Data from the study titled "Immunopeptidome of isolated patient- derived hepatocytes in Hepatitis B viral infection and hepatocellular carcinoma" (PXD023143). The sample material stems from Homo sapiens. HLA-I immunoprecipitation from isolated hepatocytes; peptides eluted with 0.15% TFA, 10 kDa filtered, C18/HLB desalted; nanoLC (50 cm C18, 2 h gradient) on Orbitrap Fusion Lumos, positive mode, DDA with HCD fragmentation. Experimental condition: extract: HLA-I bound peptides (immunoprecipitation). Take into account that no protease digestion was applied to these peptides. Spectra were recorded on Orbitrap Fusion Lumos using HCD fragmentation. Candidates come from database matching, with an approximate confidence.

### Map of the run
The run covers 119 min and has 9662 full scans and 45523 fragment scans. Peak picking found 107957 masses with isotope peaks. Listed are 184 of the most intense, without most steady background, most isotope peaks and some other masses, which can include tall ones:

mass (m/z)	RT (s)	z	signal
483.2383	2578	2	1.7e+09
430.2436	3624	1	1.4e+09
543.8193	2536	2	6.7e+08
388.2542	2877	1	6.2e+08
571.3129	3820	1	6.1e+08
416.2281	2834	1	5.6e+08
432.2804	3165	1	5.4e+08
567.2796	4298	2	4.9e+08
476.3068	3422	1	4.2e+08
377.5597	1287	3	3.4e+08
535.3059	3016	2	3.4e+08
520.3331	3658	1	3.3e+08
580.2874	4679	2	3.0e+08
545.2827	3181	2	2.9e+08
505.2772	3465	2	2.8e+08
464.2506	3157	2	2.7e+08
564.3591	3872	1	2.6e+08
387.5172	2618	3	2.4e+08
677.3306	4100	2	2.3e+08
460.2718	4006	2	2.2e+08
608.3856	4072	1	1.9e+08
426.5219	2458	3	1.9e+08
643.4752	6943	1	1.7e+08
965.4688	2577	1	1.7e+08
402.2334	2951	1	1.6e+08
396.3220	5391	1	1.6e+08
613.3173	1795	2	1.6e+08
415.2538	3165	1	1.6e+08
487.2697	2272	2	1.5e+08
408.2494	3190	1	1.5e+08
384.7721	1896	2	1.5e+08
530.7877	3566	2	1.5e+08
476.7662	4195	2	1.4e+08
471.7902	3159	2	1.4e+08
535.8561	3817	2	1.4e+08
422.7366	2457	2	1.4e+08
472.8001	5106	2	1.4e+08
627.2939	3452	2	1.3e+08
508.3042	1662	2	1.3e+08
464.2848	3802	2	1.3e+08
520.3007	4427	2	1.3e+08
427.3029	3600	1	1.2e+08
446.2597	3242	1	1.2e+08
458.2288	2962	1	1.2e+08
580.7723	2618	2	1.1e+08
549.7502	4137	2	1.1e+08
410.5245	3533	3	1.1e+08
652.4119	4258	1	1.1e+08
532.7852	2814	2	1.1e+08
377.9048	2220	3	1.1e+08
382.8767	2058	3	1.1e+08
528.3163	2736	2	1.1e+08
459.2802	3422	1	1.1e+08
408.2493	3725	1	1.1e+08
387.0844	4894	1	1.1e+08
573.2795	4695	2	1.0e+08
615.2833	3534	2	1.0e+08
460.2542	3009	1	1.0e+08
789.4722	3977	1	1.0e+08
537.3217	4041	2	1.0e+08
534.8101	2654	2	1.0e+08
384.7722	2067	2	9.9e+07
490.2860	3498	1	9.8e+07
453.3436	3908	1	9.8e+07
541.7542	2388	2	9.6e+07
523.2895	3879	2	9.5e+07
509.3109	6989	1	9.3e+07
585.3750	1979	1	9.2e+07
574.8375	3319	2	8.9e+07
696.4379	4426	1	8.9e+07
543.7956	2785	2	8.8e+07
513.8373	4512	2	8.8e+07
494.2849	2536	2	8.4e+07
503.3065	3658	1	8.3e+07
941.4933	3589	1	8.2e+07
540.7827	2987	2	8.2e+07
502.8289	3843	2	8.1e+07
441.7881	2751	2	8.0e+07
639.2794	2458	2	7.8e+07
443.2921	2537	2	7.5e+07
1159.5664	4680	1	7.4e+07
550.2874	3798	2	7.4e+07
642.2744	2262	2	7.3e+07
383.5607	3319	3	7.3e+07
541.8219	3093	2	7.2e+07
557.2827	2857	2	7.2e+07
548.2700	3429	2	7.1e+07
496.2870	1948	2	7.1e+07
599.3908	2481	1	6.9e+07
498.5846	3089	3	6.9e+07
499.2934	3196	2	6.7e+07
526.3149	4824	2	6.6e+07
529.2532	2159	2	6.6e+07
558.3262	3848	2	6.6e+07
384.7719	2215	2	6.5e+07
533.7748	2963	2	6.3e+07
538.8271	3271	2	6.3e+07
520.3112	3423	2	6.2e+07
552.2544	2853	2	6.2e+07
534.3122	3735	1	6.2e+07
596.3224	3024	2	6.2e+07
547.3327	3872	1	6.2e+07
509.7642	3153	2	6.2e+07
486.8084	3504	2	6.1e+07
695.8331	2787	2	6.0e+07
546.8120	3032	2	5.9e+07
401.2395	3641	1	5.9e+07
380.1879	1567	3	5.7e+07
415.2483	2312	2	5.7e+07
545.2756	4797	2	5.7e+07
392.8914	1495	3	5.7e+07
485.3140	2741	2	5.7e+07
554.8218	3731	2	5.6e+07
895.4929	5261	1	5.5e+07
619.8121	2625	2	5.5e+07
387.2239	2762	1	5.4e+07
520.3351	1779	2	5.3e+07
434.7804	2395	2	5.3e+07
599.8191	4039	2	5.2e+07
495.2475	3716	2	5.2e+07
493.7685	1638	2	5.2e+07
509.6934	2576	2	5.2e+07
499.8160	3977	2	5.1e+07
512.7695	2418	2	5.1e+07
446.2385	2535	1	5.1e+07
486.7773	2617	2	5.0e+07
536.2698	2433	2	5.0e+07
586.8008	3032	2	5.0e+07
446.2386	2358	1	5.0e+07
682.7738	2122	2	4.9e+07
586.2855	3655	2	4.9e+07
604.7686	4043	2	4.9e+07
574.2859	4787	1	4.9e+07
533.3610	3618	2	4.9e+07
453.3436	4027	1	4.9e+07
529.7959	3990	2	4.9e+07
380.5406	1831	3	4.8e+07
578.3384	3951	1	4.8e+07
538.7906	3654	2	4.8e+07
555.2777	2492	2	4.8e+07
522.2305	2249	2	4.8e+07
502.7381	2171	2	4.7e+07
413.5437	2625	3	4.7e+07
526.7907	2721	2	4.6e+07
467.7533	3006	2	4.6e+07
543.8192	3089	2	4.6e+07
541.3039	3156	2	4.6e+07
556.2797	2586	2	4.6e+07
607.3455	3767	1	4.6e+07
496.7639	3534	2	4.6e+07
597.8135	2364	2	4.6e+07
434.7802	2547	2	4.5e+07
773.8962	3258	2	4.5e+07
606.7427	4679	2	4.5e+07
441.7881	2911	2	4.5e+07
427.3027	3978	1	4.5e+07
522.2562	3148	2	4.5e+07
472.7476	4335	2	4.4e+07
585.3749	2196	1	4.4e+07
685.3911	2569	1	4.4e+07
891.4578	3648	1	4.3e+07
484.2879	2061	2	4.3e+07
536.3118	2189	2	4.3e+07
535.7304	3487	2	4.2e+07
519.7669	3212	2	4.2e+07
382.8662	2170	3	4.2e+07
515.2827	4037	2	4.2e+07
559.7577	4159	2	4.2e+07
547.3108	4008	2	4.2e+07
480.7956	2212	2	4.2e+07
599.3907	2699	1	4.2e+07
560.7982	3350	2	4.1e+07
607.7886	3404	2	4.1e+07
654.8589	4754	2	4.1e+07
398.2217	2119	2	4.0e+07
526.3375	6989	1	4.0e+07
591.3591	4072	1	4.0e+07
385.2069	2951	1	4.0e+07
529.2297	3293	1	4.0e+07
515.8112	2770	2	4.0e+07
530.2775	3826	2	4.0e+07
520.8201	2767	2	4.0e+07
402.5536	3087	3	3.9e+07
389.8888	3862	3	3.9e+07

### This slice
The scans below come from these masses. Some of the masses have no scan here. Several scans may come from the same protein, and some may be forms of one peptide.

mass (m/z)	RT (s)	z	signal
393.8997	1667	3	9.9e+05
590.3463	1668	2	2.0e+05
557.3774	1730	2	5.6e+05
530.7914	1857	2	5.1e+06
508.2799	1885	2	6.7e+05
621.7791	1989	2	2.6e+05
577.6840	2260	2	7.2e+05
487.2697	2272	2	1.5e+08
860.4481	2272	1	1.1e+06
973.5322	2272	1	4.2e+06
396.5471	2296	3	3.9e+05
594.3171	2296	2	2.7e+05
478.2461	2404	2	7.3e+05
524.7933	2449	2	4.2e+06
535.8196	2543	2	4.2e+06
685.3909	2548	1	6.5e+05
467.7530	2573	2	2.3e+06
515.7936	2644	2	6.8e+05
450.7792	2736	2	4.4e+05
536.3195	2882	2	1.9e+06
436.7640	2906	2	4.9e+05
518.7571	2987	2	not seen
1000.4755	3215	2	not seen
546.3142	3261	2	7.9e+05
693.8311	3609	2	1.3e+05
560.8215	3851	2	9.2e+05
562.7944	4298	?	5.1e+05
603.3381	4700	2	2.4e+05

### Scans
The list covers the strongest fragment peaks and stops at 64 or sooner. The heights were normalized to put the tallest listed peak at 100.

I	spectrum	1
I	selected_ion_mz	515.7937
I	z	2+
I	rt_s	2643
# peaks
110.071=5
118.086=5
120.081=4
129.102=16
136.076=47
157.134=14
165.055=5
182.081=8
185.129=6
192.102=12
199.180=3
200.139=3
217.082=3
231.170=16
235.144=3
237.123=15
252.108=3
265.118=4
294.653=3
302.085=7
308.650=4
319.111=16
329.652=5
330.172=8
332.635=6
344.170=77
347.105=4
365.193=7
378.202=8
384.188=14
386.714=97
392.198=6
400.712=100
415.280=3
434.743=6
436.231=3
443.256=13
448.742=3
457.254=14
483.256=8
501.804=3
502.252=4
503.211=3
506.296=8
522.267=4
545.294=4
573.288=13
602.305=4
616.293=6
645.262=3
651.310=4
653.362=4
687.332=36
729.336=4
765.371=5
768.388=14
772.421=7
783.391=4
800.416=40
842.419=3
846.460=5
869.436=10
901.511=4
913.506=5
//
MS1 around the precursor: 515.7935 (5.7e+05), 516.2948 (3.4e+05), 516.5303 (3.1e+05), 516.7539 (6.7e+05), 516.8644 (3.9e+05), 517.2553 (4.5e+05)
Suggested sequence: ALNHHNLLV 99%
Fragment matches: 400.712 -> b(7)(2+), 344.170 -> b(6)(2+), 800.416 -> b(7), 687.332 -> b(6), 231.170 -> y(2), 457.254 -> b(8)(2+), 157.134 -> a(2), 573.288 -> b(5), 365.193 -> internal LNH, 772.421 -> a(7), 392.198 -> b(7)-NH3(2+), 185.129 -> b(2), 110.071 -> H immonium, 118.086 -> y(1), 913.506 -> b(8), 846.460 -> y(7), 783.391 -> b(7)-NH3, 502.252 -> internal LNHH, 545.294 -> a(5), 503.211 -> internal NHHN, 436.231 -> b(4), 448.742 -> b(8)-NH3(2+), 252.108 -> internal NH
Likely interfering peptide: YTDAVVHEV (2+), giving 265.118 -> b(2), 384.188 -> y(3), 483.256 -> y(4), 653.362 -> y(6), 768.388 -> y(7), 869.436 -> y(8)

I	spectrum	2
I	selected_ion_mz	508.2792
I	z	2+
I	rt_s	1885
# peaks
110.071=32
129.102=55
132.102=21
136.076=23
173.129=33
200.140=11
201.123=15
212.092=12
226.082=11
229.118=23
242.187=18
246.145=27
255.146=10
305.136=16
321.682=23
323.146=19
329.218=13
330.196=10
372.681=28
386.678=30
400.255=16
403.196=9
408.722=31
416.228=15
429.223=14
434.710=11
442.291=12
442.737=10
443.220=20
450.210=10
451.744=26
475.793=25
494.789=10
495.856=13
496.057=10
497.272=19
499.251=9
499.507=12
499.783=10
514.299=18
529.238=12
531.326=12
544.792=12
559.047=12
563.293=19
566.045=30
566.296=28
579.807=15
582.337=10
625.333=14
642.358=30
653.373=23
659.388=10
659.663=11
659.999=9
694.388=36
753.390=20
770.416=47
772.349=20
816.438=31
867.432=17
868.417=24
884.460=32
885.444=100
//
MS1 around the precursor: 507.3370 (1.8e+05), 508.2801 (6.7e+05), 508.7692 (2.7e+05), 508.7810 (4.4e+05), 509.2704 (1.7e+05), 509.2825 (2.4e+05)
Suggested sequence: KLSANQQNI 99%
Fragment matches: 770.416 -> b(7), 884.460 -> b(8), 642.358 -> b(6), 246.145 -> y(2), 321.682 -> b(6)(2+), 229.118 -> y(2)-NH3, 132.102 -> y(1), 753.390 -> b(7)-NH3, 497.272 -> b(5)-NH3, 242.187 -> b(2), 514.299 -> b(5), 867.432 -> b(8)-NH3, 400.255 -> b(4), 625.333 -> b(6)-NH3, 329.218 -> b(3), 442.737 -> b(8)(2+)

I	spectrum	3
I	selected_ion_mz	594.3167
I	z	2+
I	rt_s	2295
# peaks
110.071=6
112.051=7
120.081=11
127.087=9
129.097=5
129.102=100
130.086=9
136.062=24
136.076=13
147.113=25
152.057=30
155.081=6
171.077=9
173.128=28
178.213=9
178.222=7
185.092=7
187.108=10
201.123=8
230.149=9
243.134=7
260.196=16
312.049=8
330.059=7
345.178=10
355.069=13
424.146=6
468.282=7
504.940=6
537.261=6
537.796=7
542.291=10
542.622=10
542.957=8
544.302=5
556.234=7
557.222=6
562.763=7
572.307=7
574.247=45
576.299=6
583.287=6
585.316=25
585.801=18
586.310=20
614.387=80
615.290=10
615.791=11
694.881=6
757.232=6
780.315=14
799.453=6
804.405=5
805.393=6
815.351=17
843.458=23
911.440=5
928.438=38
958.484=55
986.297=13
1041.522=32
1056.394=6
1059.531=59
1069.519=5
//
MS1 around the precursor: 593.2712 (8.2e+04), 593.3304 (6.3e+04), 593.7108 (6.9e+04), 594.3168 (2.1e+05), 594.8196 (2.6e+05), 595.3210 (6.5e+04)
Suggested sequence: KTDGGDPSGLLK 99%
Fragment matches: 129.102 -> y(1)-H2O, 614.387 -> y(6), 1059.531 -> y(11), 958.484 -> y(10), 574.247 -> b(6), 928.438 -> b(10), 1041.522 -> b(11), 147.113 -> y(1), 585.316 -> precursor-H2O(2+), 843.458 -> y(9), 585.801 -> precursor-NH3(2+), 815.351 -> b(9), 260.196 -> y(2), 345.178 -> b(3), 230.149 -> b(2), 130.086 -> y(1)-NH3, 556.234 -> b(6)-H2O, 468.282 -> internal PSGLL, 185.092 -> internal PS, 557.222 -> b(6)-NH3

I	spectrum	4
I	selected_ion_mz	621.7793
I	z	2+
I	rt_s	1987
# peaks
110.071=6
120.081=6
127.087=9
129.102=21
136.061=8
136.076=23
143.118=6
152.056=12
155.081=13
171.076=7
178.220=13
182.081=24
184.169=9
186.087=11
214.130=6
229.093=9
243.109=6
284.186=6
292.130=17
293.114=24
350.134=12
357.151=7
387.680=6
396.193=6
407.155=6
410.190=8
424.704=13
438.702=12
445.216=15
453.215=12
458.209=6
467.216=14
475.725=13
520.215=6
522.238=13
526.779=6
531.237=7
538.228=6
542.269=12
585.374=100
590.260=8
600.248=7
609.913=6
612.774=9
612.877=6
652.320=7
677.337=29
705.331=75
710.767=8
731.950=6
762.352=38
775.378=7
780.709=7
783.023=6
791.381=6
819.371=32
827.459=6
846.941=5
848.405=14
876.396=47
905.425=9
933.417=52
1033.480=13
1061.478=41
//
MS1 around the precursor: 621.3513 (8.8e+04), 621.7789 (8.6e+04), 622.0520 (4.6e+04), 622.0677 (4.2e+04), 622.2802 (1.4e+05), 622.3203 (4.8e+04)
Suggested sequence: GRSSGPYGGGGQY 99%
Fragment matches: 705.331 -> b(7), 933.417 -> b(11), 876.396 -> b(10), 1061.478 -> b(12), 762.352 -> b(8), 819.371 -> b(9), 677.337 -> a(7), 293.114 -> y(2)-NH3, 182.081 -> y(1), 136.076 -> Y immonium, 292.130 -> y(2)-H2O, 445.216 -> b(5), 848.405 -> a(10), 467.216 -> b(11)(2+), 1033.480 -> a(12), 522.238 -> b(12)-H2O(2+), 155.081 -> internal GP, 438.702 -> b(10)(2+), 350.134 -> y(3)-NH3, 542.269 -> b(6), 186.087 -> internal GQ, 905.425 -> a(11), 127.087 -> internal GP-CO, 229.093 -> internal GGGG, 612.774 -> precursor-H2O(2+), 410.190 -> b(9)(2+), 531.237 -> b(12)(2+), 407.155 -> y(4)-NH3, 458.209 -> b(11)-H2O(2+), 214.130 -> b(2), 538.228 -> y(6), 243.109 -> internal GGQ, 791.381 -> a(9)

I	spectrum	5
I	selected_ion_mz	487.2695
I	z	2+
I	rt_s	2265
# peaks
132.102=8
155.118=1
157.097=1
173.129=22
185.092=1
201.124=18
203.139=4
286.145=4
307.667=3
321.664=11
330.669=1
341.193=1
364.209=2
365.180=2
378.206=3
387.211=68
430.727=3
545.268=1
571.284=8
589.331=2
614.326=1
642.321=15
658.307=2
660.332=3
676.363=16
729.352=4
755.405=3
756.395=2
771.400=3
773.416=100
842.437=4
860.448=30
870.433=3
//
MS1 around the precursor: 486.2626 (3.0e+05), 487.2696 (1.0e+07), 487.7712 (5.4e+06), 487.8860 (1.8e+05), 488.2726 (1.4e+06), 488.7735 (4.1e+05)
Suggested sequence: ISPSRTEAL 99%
Fragment matches: 773.416 -> y(7), 387.211 -> y(7)(2+), 860.448 -> y(8), 173.129 -> a(2), 201.124 -> b(2), 676.363 -> y(6), 642.321 -> internal PSRTEA, 132.102 -> y(1), 571.284 -> internal PSRTE, 203.139 -> y(2), 842.437 -> b(8), 378.206 -> y(7)-H2O(2+), 771.400 -> b(7), 430.727 -> y(8)(2+), 755.405 -> y(7)-H2O, 589.331 -> y(5), 756.395 -> y(7)-NH3, 185.092 -> internal SP, 341.193 -> internal PSR, 157.097 -> internal SP-CO

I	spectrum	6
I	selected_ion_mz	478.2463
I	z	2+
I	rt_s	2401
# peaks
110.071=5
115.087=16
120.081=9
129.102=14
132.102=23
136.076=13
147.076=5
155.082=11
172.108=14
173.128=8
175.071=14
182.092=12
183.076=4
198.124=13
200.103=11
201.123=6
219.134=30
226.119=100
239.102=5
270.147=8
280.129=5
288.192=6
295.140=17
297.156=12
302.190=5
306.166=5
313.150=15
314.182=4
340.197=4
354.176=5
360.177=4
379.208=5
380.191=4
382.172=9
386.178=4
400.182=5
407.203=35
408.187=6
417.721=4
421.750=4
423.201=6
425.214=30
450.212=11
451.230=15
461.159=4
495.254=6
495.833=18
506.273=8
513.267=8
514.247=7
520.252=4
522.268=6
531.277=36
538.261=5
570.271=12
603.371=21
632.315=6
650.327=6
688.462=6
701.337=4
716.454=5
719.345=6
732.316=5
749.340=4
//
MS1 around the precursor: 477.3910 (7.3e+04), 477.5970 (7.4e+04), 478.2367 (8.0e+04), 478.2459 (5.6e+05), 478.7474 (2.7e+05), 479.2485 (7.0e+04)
Suggested sequence: QAPQPQSSL 99%
Fragment matches: 531.277 -> y(5), 407.203 -> b(4)-H2O, 425.214 -> b(4), 219.134 -> y(2), 132.102 -> y(1), 295.140 -> internal PQS-H2O, 451.230 -> internal PQPQ, 313.150 -> internal PQS, 172.108 -> a(2), 297.156 -> b(3), 182.092 -> b(2)-H2O, 200.103 -> b(2), 513.267 -> y(5)-H2O, 514.247 -> y(5)-NH3, 522.268 -> b(5), 408.187 -> b(4)-NH3, 201.123 -> y(2)-H2O, 650.327 -> b(6), 632.315 -> b(6)-H2O, 719.345 -> b(7)-H2O, 538.261 -> internal PQPQS, 400.182 -> internal PQSS, 354.176 -> internal QPQ, 280.129 -> b(3)-NH3, 306.166 -> y(3), 183.076 -> b(2)-NH3

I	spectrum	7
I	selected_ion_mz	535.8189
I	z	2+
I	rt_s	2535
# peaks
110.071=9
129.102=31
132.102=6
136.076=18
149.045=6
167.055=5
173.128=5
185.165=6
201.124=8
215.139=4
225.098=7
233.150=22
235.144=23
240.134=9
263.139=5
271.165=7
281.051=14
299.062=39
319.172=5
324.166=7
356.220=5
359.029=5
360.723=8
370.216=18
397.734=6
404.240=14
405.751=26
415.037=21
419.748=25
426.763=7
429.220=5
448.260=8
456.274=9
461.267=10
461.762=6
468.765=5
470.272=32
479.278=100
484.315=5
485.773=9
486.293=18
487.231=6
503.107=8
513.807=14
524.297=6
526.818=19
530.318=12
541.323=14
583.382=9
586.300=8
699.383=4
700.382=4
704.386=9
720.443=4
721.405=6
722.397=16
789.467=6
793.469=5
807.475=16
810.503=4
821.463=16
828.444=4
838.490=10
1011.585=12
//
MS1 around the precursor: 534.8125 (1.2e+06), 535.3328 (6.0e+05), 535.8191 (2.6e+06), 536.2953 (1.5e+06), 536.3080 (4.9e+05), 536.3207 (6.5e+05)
Suggested sequence: RRVEPTVTI 99%
Fragment matches: 470.272 -> b(8)(2+), 419.748 -> b(7)(2+), 233.150 -> y(2), 526.818 -> precursor-H2O(2+), 370.216 -> b(6)(2+), 722.397 -> b(6)-NH3, 821.463 -> b(7)-NH3, 541.323 -> b(4), 530.318 -> y(5), 461.267 -> b(8)-H2O(2+), 838.490 -> b(7), 271.165 -> b(4)(2+), 132.102 -> y(1), 461.762 -> b(8)-NH3(2+), 524.297 -> b(4)-NH3, 721.405 -> b(6)-H2O, 215.139 -> y(2)-H2O

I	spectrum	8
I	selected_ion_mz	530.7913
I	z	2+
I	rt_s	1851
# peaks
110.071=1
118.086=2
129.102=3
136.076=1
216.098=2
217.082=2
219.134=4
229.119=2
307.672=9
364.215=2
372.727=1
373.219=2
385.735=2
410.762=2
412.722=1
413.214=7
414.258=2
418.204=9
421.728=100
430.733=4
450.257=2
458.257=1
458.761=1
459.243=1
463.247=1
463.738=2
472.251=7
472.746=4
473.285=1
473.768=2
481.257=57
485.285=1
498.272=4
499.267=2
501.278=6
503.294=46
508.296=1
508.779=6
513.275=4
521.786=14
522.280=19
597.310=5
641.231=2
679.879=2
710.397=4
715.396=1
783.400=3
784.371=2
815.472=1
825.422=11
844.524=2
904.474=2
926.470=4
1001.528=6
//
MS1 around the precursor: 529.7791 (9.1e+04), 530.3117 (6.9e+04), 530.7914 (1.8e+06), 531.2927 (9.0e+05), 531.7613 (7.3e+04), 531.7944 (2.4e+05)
Suggested sequence: RTRAELDTV 99%
Fragment matches: 421.728 -> b(7)(2+), 522.280 -> precursor-NH3(2+), 521.786 -> precursor-H2O(2+), 825.422 -> b(7)-NH3, 307.672 -> b(5)(2+), 413.214 -> b(7)-NH3(2+), 472.251 -> b(8)(2+), 597.310 -> b(5)-NH3, 219.134 -> y(2), 710.397 -> b(6)-NH3, 926.470 -> b(8)-NH3, 364.215 -> b(6)(2+), 904.474 -> y(8), 414.258 -> b(3), 229.119 -> internal LD, 463.738 -> b(8)-NH3(2+), 217.082 -> internal DT, 118.086 -> y(1), 463.247 -> b(8)-H2O(2+), 412.722 -> b(7)-H2O(2+)

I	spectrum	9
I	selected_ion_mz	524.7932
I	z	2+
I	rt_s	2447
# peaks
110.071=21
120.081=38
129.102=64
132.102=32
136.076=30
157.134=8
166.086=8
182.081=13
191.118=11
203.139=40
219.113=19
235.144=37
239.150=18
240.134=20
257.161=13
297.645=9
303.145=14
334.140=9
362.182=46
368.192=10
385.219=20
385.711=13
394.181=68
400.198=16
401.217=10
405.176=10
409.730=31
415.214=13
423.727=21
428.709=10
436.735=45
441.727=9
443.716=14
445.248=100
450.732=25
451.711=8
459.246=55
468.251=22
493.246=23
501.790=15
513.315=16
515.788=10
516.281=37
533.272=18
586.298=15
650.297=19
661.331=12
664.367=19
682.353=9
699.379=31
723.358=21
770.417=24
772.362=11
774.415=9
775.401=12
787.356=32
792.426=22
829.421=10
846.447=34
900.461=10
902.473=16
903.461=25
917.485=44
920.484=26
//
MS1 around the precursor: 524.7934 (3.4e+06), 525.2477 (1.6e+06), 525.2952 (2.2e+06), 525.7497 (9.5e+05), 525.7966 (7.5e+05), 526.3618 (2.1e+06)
Suggested sequence: KQQKGEFAI 99%
Fragment matches: 459.246 -> b(8)(2+), 917.485 -> b(8), 203.139 -> y(2), 120.081 -> F immonium, 516.281 -> precursor-NH3(2+), 846.447 -> b(7), 132.102 -> y(1), 699.379 -> b(6), 920.484 -> y(8), 450.732 -> b(8)-NH3(2+), 903.461 -> y(8)-NH3, 792.426 -> y(7), 423.727 -> b(7)(2+), 385.219 -> b(3), 240.134 -> b(2)-NH3, 219.113 -> internal FA, 664.367 -> y(6), 239.150 -> b(2)-H2O, 902.473 -> y(8)-H2O, 513.315 -> b(4), 257.161 -> b(2), 415.214 -> b(7)-NH3(2+), 775.401 -> y(7)-NH3, 191.118 -> internal FA-CO, 515.788 -> precursor-H2O(2+), 405.176 -> internal GEFA, 829.421 -> b(7)-NH3, 368.192 -> b(3)-NH3, 900.461 -> b(8)-NH3, 334.140 -> internal GEF, 774.415 -> y(7)-H2O, 682.353 -> b(6)-NH3

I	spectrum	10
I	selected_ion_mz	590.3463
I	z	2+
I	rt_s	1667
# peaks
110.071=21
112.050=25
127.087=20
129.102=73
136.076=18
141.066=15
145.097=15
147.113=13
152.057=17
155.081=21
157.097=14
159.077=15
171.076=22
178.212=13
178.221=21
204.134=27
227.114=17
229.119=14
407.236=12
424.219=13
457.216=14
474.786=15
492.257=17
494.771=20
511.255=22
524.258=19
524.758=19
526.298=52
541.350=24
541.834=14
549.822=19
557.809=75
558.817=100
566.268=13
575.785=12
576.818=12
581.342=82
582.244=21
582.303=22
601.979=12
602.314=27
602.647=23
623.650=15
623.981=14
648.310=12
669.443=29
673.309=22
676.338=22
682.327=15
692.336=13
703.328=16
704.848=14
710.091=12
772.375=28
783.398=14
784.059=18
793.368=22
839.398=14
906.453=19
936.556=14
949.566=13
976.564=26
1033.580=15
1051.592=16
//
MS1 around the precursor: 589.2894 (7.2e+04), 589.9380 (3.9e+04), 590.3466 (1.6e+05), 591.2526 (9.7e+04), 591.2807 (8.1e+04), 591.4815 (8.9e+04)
Suggested sequence: SRIALKSGYGK 99%
Fragment matches: 581.342 -> precursor-H2O(2+), 129.102 -> y(1)-H2O, 669.443 -> b(6), 204.134 -> y(2), 976.564 -> b(9), 541.350 -> b(5), 511.255 -> y(5), 136.076 -> Y immonium, 227.114 -> b(2)-NH3, 1033.580 -> b(10), 936.556 -> y(9), 424.219 -> y(4), 147.113 -> y(1)

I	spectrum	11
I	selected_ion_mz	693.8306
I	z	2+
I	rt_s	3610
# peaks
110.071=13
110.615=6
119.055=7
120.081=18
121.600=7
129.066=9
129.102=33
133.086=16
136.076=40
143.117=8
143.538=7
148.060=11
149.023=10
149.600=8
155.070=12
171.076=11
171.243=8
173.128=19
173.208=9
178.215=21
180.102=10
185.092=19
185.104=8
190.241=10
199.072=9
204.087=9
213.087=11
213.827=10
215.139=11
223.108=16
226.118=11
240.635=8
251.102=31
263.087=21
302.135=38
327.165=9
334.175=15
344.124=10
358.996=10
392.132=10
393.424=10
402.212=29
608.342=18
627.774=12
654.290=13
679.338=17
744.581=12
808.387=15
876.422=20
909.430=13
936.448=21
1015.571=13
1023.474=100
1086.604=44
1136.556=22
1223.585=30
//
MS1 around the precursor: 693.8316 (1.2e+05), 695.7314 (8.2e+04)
Suggested sequence: YSISQERFLDE 99%
Fragment matches: 1023.474 -> y(8), 136.076 -> Y immonium, 251.102 -> b(2), 1223.585 -> y(10), 1136.556 -> y(9), 936.448 -> y(7), 263.087 -> y(2), 120.081 -> F immonium, 679.338 -> y(5), 223.108 -> a(2), 808.387 -> y(6), 148.060 -> y(1)

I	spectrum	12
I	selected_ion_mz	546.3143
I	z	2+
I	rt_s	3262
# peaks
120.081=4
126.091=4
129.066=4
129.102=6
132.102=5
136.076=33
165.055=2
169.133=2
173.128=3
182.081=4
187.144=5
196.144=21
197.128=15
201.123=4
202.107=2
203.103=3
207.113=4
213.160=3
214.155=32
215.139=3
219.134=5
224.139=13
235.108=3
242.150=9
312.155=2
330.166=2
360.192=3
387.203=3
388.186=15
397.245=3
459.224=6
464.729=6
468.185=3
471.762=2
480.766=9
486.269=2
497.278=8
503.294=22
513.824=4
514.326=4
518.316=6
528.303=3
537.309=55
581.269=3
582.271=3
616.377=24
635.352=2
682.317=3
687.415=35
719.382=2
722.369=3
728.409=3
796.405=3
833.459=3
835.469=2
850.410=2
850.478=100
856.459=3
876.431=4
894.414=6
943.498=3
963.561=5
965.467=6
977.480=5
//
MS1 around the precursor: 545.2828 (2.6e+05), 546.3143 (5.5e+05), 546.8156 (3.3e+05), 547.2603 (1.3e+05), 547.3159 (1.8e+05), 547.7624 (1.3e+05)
Suggested sequence: QIYAIRQSI 99%
Fragment matches: 850.478 -> y(7), 537.309 -> precursor-H2O(2+), 687.415 -> y(6), 136.076 -> Y immonium, 214.155 -> a(2), 616.377 -> y(5), 503.294 -> y(4), 388.186 -> b(3)-NH3, 224.139 -> b(2)-H2O, 480.766 -> b(8)(2+), 242.150 -> b(2), 459.224 -> b(4)-NH3, 132.102 -> y(1), 963.561 -> y(8), 219.134 -> y(2), 207.113 -> internal YA-CO, 201.123 -> y(2)-H2O, 943.498 -> b(8)-NH3, 728.409 -> b(6)-NH3, 833.459 -> y(7)-NH3, 856.459 -> b(7)-NH3, 387.203 -> b(3)-H2O, 235.108 -> internal YA, 486.269 -> y(4)-NH3, 471.762 -> b(8)-H2O(2+), 330.166 -> y(3)-NH3

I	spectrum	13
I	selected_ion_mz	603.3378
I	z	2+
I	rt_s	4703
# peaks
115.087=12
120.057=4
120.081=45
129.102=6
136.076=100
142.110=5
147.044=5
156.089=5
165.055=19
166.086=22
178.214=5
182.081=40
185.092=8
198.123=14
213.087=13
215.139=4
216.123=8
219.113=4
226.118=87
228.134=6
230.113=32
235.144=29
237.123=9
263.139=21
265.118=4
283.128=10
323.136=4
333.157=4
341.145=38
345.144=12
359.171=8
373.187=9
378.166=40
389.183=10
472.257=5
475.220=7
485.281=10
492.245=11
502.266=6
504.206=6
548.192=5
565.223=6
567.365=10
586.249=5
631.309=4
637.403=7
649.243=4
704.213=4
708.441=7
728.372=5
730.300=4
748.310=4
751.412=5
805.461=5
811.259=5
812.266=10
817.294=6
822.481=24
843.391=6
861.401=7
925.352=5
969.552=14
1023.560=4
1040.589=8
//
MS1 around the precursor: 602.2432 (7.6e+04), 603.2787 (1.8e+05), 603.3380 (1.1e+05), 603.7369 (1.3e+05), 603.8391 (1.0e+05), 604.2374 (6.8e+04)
Suggested sequence: KIAPNLANFAF 99%
Fragment matches: 120.081 -> F immonium, 822.481 -> b(8), 166.086 -> y(1), 969.552 -> b(9), 485.281 -> b(9)(2+), 237.123 -> y(2), 1040.589 -> b(10), 637.403 -> b(6), 708.441 -> b(7), 805.461 -> b(8)-NH3, 219.113 -> y(2)-H2O, 1023.560 -> b(10)-NH3

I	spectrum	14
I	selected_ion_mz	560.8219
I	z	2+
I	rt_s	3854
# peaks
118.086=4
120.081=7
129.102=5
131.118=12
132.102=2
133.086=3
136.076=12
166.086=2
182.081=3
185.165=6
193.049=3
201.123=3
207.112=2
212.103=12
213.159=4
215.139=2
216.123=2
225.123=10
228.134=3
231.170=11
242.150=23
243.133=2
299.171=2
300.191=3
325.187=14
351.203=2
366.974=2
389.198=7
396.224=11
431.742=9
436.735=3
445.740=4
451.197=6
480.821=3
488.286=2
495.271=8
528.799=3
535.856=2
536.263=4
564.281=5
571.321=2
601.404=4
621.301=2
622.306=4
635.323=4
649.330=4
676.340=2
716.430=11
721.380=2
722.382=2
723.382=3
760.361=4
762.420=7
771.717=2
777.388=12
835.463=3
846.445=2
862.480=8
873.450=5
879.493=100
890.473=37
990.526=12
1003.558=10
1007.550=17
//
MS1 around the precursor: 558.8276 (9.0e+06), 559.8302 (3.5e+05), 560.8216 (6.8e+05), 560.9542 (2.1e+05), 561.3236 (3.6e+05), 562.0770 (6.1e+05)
Suggested sequence: IQYDRTLLV 99%
Fragment matches: 879.493 -> y(7), 890.473 -> b(7), 242.150 -> b(2), 1007.550 -> y(8), 777.388 -> b(6), 990.526 -> y(8)-NH3, 136.076 -> Y immonium, 716.430 -> y(6), 231.170 -> y(2), 225.123 -> b(2)-NH3, 1003.558 -> b(8), 495.271 -> y(8)-H2O(2+), 862.480 -> a(7), 389.198 -> b(6)(2+), 873.450 -> b(7)-NH3, 118.086 -> y(1), 213.159 -> y(2)-H2O, 601.404 -> y(5), 445.740 -> b(7)(2+), 760.361 -> b(6)-NH3, 436.735 -> b(7)-H2O(2+), 676.340 -> b(5), 215.139 -> internal TL

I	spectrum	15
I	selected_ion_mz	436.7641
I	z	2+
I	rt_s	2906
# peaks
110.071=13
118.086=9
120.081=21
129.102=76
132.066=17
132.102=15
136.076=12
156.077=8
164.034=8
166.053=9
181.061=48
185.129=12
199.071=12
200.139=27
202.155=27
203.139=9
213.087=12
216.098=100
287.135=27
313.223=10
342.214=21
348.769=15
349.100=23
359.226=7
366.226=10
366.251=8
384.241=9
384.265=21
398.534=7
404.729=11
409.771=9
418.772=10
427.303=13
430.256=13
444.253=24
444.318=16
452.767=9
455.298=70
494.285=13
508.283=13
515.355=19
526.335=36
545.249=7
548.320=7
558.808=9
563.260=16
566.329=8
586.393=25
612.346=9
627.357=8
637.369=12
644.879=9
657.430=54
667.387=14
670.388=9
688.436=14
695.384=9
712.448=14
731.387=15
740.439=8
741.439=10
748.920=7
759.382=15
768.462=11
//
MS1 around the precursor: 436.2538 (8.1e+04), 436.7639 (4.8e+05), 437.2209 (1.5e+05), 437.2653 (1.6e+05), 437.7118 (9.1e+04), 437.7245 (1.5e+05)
Suggested sequence: SQAAAKLAL 99%
Fragment matches: 216.098 -> b(2), 657.430 -> y(7), 287.135 -> b(3), 586.393 -> y(6), 342.214 -> internal AAAK, 515.355 -> y(5), 444.318 -> y(4), 132.102 -> y(1), 199.071 -> b(2)-NH3, 185.129 -> y(2)-H2O, 768.462 -> y(8)-NH3, 313.223 -> internal AKL, 203.139 -> y(2), 670.388 -> b(7)

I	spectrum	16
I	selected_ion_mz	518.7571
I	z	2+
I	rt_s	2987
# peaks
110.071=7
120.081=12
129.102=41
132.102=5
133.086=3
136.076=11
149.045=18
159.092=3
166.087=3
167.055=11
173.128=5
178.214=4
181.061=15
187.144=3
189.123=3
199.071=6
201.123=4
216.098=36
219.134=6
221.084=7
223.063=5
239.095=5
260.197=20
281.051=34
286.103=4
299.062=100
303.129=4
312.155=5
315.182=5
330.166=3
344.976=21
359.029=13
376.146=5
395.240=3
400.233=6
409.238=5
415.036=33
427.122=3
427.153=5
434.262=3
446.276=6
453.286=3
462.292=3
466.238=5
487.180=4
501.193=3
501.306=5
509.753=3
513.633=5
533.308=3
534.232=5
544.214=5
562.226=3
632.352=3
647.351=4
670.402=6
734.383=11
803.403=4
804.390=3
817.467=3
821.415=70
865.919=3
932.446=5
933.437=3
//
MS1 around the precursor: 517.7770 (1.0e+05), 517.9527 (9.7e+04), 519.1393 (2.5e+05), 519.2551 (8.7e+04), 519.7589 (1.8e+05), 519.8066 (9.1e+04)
Suggested sequence: SQSSNSWKI 99%
Fragment matches: 821.415 -> y(7), 216.098 -> b(2), 260.197 -> y(2), 734.383 -> y(6), 446.276 -> y(3), 199.071 -> b(2)-NH3, 932.446 -> y(8)-NH3, 376.146 -> internal SSNS, 466.238 -> y(8)-H2O(2+), 132.102 -> y(1), 487.180 -> b(5)-NH3, 803.403 -> y(7)-H2O, 286.103 -> b(3)-NH3, 647.351 -> y(5), 303.129 -> b(3), 804.390 -> y(7)-NH3, 159.092 -> W immonium, 533.308 -> y(4), 509.753 -> precursor-H2O(2+)

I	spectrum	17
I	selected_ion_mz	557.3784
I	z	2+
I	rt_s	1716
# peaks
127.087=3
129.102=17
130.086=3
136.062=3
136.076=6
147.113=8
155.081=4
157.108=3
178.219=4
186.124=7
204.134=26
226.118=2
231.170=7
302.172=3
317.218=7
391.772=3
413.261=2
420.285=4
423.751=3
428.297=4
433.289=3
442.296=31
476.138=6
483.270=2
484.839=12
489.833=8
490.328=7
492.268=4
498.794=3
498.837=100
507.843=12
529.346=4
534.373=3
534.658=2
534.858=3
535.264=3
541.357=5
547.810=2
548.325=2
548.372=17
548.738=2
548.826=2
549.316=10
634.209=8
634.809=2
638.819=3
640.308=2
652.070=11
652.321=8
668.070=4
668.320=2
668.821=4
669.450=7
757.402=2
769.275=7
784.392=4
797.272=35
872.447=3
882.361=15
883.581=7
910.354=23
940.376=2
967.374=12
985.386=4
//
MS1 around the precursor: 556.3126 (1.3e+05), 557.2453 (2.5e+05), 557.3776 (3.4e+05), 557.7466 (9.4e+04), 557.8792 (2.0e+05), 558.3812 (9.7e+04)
Suggested sequence: RQKKKTLLV 99%
Fragment matches: 498.837 -> b(8)(2+), 442.296 -> b(7)(2+), 548.372 -> precursor-H2O(2+), 489.833 -> b(8)-H2O(2+), 669.450 -> b(5), 883.581 -> b(7), 490.328 -> b(8)-NH3(2+), 231.170 -> y(2), 541.357 -> b(4), 433.289 -> b(7)-H2O(2+), 413.261 -> b(3)

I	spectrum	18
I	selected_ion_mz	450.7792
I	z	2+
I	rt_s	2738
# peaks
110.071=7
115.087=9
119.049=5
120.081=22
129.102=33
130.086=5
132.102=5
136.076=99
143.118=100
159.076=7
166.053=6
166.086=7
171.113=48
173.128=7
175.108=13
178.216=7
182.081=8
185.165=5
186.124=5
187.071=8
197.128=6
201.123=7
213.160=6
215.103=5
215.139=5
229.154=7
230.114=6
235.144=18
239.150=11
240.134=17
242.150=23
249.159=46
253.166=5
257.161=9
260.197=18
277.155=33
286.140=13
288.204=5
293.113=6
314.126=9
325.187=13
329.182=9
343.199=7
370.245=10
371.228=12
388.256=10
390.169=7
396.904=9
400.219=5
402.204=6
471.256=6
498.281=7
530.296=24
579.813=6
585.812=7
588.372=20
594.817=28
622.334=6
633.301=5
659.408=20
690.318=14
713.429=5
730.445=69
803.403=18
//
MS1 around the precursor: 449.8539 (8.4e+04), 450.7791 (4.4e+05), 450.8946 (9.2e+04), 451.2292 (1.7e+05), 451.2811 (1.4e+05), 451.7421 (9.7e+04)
Suggested sequence: AVAASIQKI 99%
Fragment matches: 143.118 -> a(2), 730.445 -> y(7), 171.113 -> b(2), 242.150 -> b(3), 588.372 -> y(5), 659.408 -> y(6), 260.197 -> y(2), 371.228 -> y(3)-NH3, 370.245 -> y(3)-H2O, 388.256 -> y(3), 329.182 -> internal SIQ, 343.199 -> internal AASI, 230.114 -> internal AAS, 400.219 -> b(5), 132.102 -> y(1)

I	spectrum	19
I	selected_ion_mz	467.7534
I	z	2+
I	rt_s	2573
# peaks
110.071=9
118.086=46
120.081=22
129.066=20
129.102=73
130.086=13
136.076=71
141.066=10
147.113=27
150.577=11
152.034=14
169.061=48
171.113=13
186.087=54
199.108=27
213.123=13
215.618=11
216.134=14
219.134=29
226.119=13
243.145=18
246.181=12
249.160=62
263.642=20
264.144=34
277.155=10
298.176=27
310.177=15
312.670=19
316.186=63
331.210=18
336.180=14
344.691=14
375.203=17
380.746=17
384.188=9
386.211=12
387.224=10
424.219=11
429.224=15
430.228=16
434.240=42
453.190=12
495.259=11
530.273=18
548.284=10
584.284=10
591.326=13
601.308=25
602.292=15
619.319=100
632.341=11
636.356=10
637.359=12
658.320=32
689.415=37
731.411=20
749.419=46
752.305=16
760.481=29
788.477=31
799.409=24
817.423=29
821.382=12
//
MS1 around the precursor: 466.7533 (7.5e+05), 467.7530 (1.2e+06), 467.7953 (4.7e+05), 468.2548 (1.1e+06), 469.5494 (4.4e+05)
Suggested sequence: GQSKFAPTV 99%
Fragment matches: 619.319 -> b(6), 316.186 -> y(3), 186.087 -> b(2), 169.061 -> b(2)-NH3, 749.419 -> y(7), 118.086 -> y(1), 434.240 -> internal SKFA, 219.134 -> y(2), 817.423 -> b(8), 298.176 -> y(3)-H2O, 601.308 -> b(6)-H2O, 799.409 -> b(8)-H2O, 120.081 -> F immonium, 731.411 -> y(7)-H2O, 530.273 -> b(5)-H2O, 602.292 -> b(6)-NH3, 591.326 -> a(6), 548.284 -> b(5), 387.224 -> y(4), 384.188 -> b(4)-NH3

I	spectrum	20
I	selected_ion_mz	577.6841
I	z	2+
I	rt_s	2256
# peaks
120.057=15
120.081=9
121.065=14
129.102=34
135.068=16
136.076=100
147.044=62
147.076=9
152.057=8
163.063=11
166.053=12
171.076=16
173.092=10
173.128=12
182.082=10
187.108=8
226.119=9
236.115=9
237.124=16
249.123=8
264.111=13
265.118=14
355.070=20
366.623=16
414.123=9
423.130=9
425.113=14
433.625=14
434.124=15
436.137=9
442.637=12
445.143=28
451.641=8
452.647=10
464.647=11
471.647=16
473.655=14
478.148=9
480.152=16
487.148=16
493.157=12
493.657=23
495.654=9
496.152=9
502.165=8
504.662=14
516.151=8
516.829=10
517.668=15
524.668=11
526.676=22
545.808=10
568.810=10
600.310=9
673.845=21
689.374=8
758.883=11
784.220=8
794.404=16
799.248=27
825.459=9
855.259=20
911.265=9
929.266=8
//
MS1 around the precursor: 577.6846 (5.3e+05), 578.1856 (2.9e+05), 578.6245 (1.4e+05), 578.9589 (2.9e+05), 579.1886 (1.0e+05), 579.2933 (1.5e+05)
Suggested sequence: unidentified

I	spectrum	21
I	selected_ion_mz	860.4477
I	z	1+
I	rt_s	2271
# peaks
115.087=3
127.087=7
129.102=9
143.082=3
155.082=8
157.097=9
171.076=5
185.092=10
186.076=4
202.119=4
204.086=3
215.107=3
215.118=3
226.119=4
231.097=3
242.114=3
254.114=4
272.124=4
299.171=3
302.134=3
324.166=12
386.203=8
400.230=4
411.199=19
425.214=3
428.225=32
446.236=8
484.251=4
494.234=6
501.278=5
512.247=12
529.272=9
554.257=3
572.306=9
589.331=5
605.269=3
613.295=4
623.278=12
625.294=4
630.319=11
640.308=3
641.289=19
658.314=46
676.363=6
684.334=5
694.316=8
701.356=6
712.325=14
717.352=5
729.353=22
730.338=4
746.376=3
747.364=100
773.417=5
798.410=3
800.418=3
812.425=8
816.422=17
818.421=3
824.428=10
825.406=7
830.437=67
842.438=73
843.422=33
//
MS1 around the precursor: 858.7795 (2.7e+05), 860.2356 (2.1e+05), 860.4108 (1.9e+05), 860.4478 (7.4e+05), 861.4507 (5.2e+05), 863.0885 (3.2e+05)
Relative to scan 5, the neutral mass is about 113.08 Da lighter. Shared peaks include that scan's y(5), y(6) and y(7). Moved by the same mass: scan 5's b(7) to 658.314 (b(6) here), b(8) to 729.353 (b(7) here).
Suggested sequence: SPSRTEAL 95%
Fragment matches: 842.438 -> precursor-H2O, 658.314 -> b(6), 843.422 -> precursor-NH3, 428.225 -> b(4), 729.353 -> b(7), 411.199 -> b(4)-NH3, 641.289 -> b(6)-NH3, 712.325 -> b(7)-NH3, 512.247 -> b(5)-NH3, 630.319 -> a(6), 185.092 -> b(2), 529.272 -> b(5), 157.097 -> a(2), 572.306 -> y(5)-NH3, 676.363 -> y(6), 701.356 -> a(7), 501.278 -> a(5), 589.331 -> y(5), 773.417 -> y(7), 272.124 -> b(3), 400.230 -> a(4), 231.097 -> internal TE, 640.308 -> b(6)-H2O, 302.134 -> internal TEA

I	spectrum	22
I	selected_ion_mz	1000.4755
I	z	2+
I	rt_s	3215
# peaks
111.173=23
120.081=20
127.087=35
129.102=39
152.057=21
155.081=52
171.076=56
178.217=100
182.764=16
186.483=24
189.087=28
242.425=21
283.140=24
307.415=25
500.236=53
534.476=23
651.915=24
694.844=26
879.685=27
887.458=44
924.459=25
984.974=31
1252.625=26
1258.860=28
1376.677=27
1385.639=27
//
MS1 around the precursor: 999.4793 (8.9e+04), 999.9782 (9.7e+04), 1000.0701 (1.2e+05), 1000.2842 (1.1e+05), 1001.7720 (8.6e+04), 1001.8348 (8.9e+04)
Suggested sequence: unassigned

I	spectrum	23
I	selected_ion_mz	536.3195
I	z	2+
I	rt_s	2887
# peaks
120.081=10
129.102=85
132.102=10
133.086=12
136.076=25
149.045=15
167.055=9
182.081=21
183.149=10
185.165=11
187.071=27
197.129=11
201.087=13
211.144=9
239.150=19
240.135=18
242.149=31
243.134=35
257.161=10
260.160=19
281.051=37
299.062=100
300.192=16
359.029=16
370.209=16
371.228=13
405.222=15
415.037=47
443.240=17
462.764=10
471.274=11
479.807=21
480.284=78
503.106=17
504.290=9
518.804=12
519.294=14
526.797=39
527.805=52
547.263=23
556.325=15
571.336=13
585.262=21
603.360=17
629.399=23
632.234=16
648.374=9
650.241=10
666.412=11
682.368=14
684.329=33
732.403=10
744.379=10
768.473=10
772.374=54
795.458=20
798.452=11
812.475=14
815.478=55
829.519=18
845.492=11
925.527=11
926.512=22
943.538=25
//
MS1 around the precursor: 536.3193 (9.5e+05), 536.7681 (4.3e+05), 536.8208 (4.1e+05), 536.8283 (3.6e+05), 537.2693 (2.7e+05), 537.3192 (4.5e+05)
Suggested sequence: KQWKLQQI 99%
Fragment matches: 815.478 -> y(6), 527.805 -> precursor-NH3(2+), 243.134 -> y(2)-NH3, 242.149 -> y(2)-H2O, 943.538 -> y(7), 629.399 -> y(5), 926.512 -> y(7)-NH3, 795.458 -> b(6)-NH3, 239.150 -> b(2)-H2O, 260.160 -> y(2), 240.135 -> b(2)-NH3, 443.240 -> b(3), 370.209 -> y(3)-H2O, 556.325 -> internal QWKL, 812.475 -> b(6), 571.336 -> b(4), 798.452 -> y(6)-NH3, 666.412 -> b(5)-H2O, 132.102 -> y(1), 257.161 -> b(2)

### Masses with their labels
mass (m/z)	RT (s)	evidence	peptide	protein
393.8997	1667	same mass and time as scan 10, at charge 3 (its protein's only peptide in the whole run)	SRIALKSGYGK	FRG1 (rests on one peptide)
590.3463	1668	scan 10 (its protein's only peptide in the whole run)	SRIALKSGYGK	FRG1 (rests on one peptide)
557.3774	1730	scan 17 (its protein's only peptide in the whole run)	RQKKKTLLV	SIDT2 (rests on one peptide)
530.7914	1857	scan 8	RTRAELDTV	HLA-DQB1
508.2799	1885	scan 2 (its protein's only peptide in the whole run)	KLSANQQNI	TMEM33 (rests on one peptide)
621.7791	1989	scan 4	GRSSGPYGGGGQY	HNRNPA1 (or a close relative)
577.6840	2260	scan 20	unknown	-
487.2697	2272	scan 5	ISPSRTEAL	HLA-DQB1 (or a close relative)
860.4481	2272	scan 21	SPSRTEAL	HLA-DQB1 (or a close relative)
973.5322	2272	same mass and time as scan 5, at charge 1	ISPSRTEAL	HLA-DQB1 (or a close relative)
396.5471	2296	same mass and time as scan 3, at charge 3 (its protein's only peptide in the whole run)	KTDGGDPSGLLK	ALAS1 (rests on one peptide)
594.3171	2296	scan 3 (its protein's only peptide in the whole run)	KTDGGDPSGLLK	ALAS1 (rests on one peptide)
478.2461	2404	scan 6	QAPQPQSSL	GATAD2B
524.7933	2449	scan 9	KQQKGEFAI	SKAP2
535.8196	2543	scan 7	RRVEPTVTI	HLA-DQB1
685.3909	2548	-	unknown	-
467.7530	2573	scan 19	GQSKFAPTV	SNX29 (or a close relative)
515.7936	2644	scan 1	ALNHHNLLV	HLA-DQB1 (or a close relative)
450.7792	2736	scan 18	AVAASIQKI	IPMK
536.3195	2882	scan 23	KQWKLQQI	ROGDI
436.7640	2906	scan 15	SQAAAKLAL	GATAD2B
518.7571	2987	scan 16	SQSSNSWKI	SNX29 (or a close relative)
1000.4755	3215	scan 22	unknown	-
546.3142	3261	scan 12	QIYAIRQSI	RPS16
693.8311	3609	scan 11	YSISQERFLDE	COA3
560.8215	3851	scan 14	IQYDRTLLV	RPS16
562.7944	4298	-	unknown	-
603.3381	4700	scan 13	KIAPNLANFAF	SERPINA1 of Bos taurus, a contaminant

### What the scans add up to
- Scans 1, 5, 7, 8 and 21: 5 peptides of HLA class II histocompatibility antigen, DQ beta 1 chain (HLA-DQB1, P01920). These scans cover residues 102-110 and 125-148 of its 261 residues. 3 of the peptides could also come from a close relative.
- Scans 6 and 15: 2 peptides of Transcriptional repressor p66-beta (GATAD2B, Q8WXI9). These scans cover residues 348-356 and 510-518 of its 593 residues.
- Scans 12 and 14: 2 peptides of Small ribosomal subunit protein uS9 (RPS16, P62249). These scans cover residues 80-88 and 113-121 of its 146 residues.
- Scans 16 and 19: 2 peptides of Sorting nexin-29 (SNX29, Q8TEQ0). These scans cover residues 184-192 and 318-326 of its 813 residues. Each could also come from a close relative.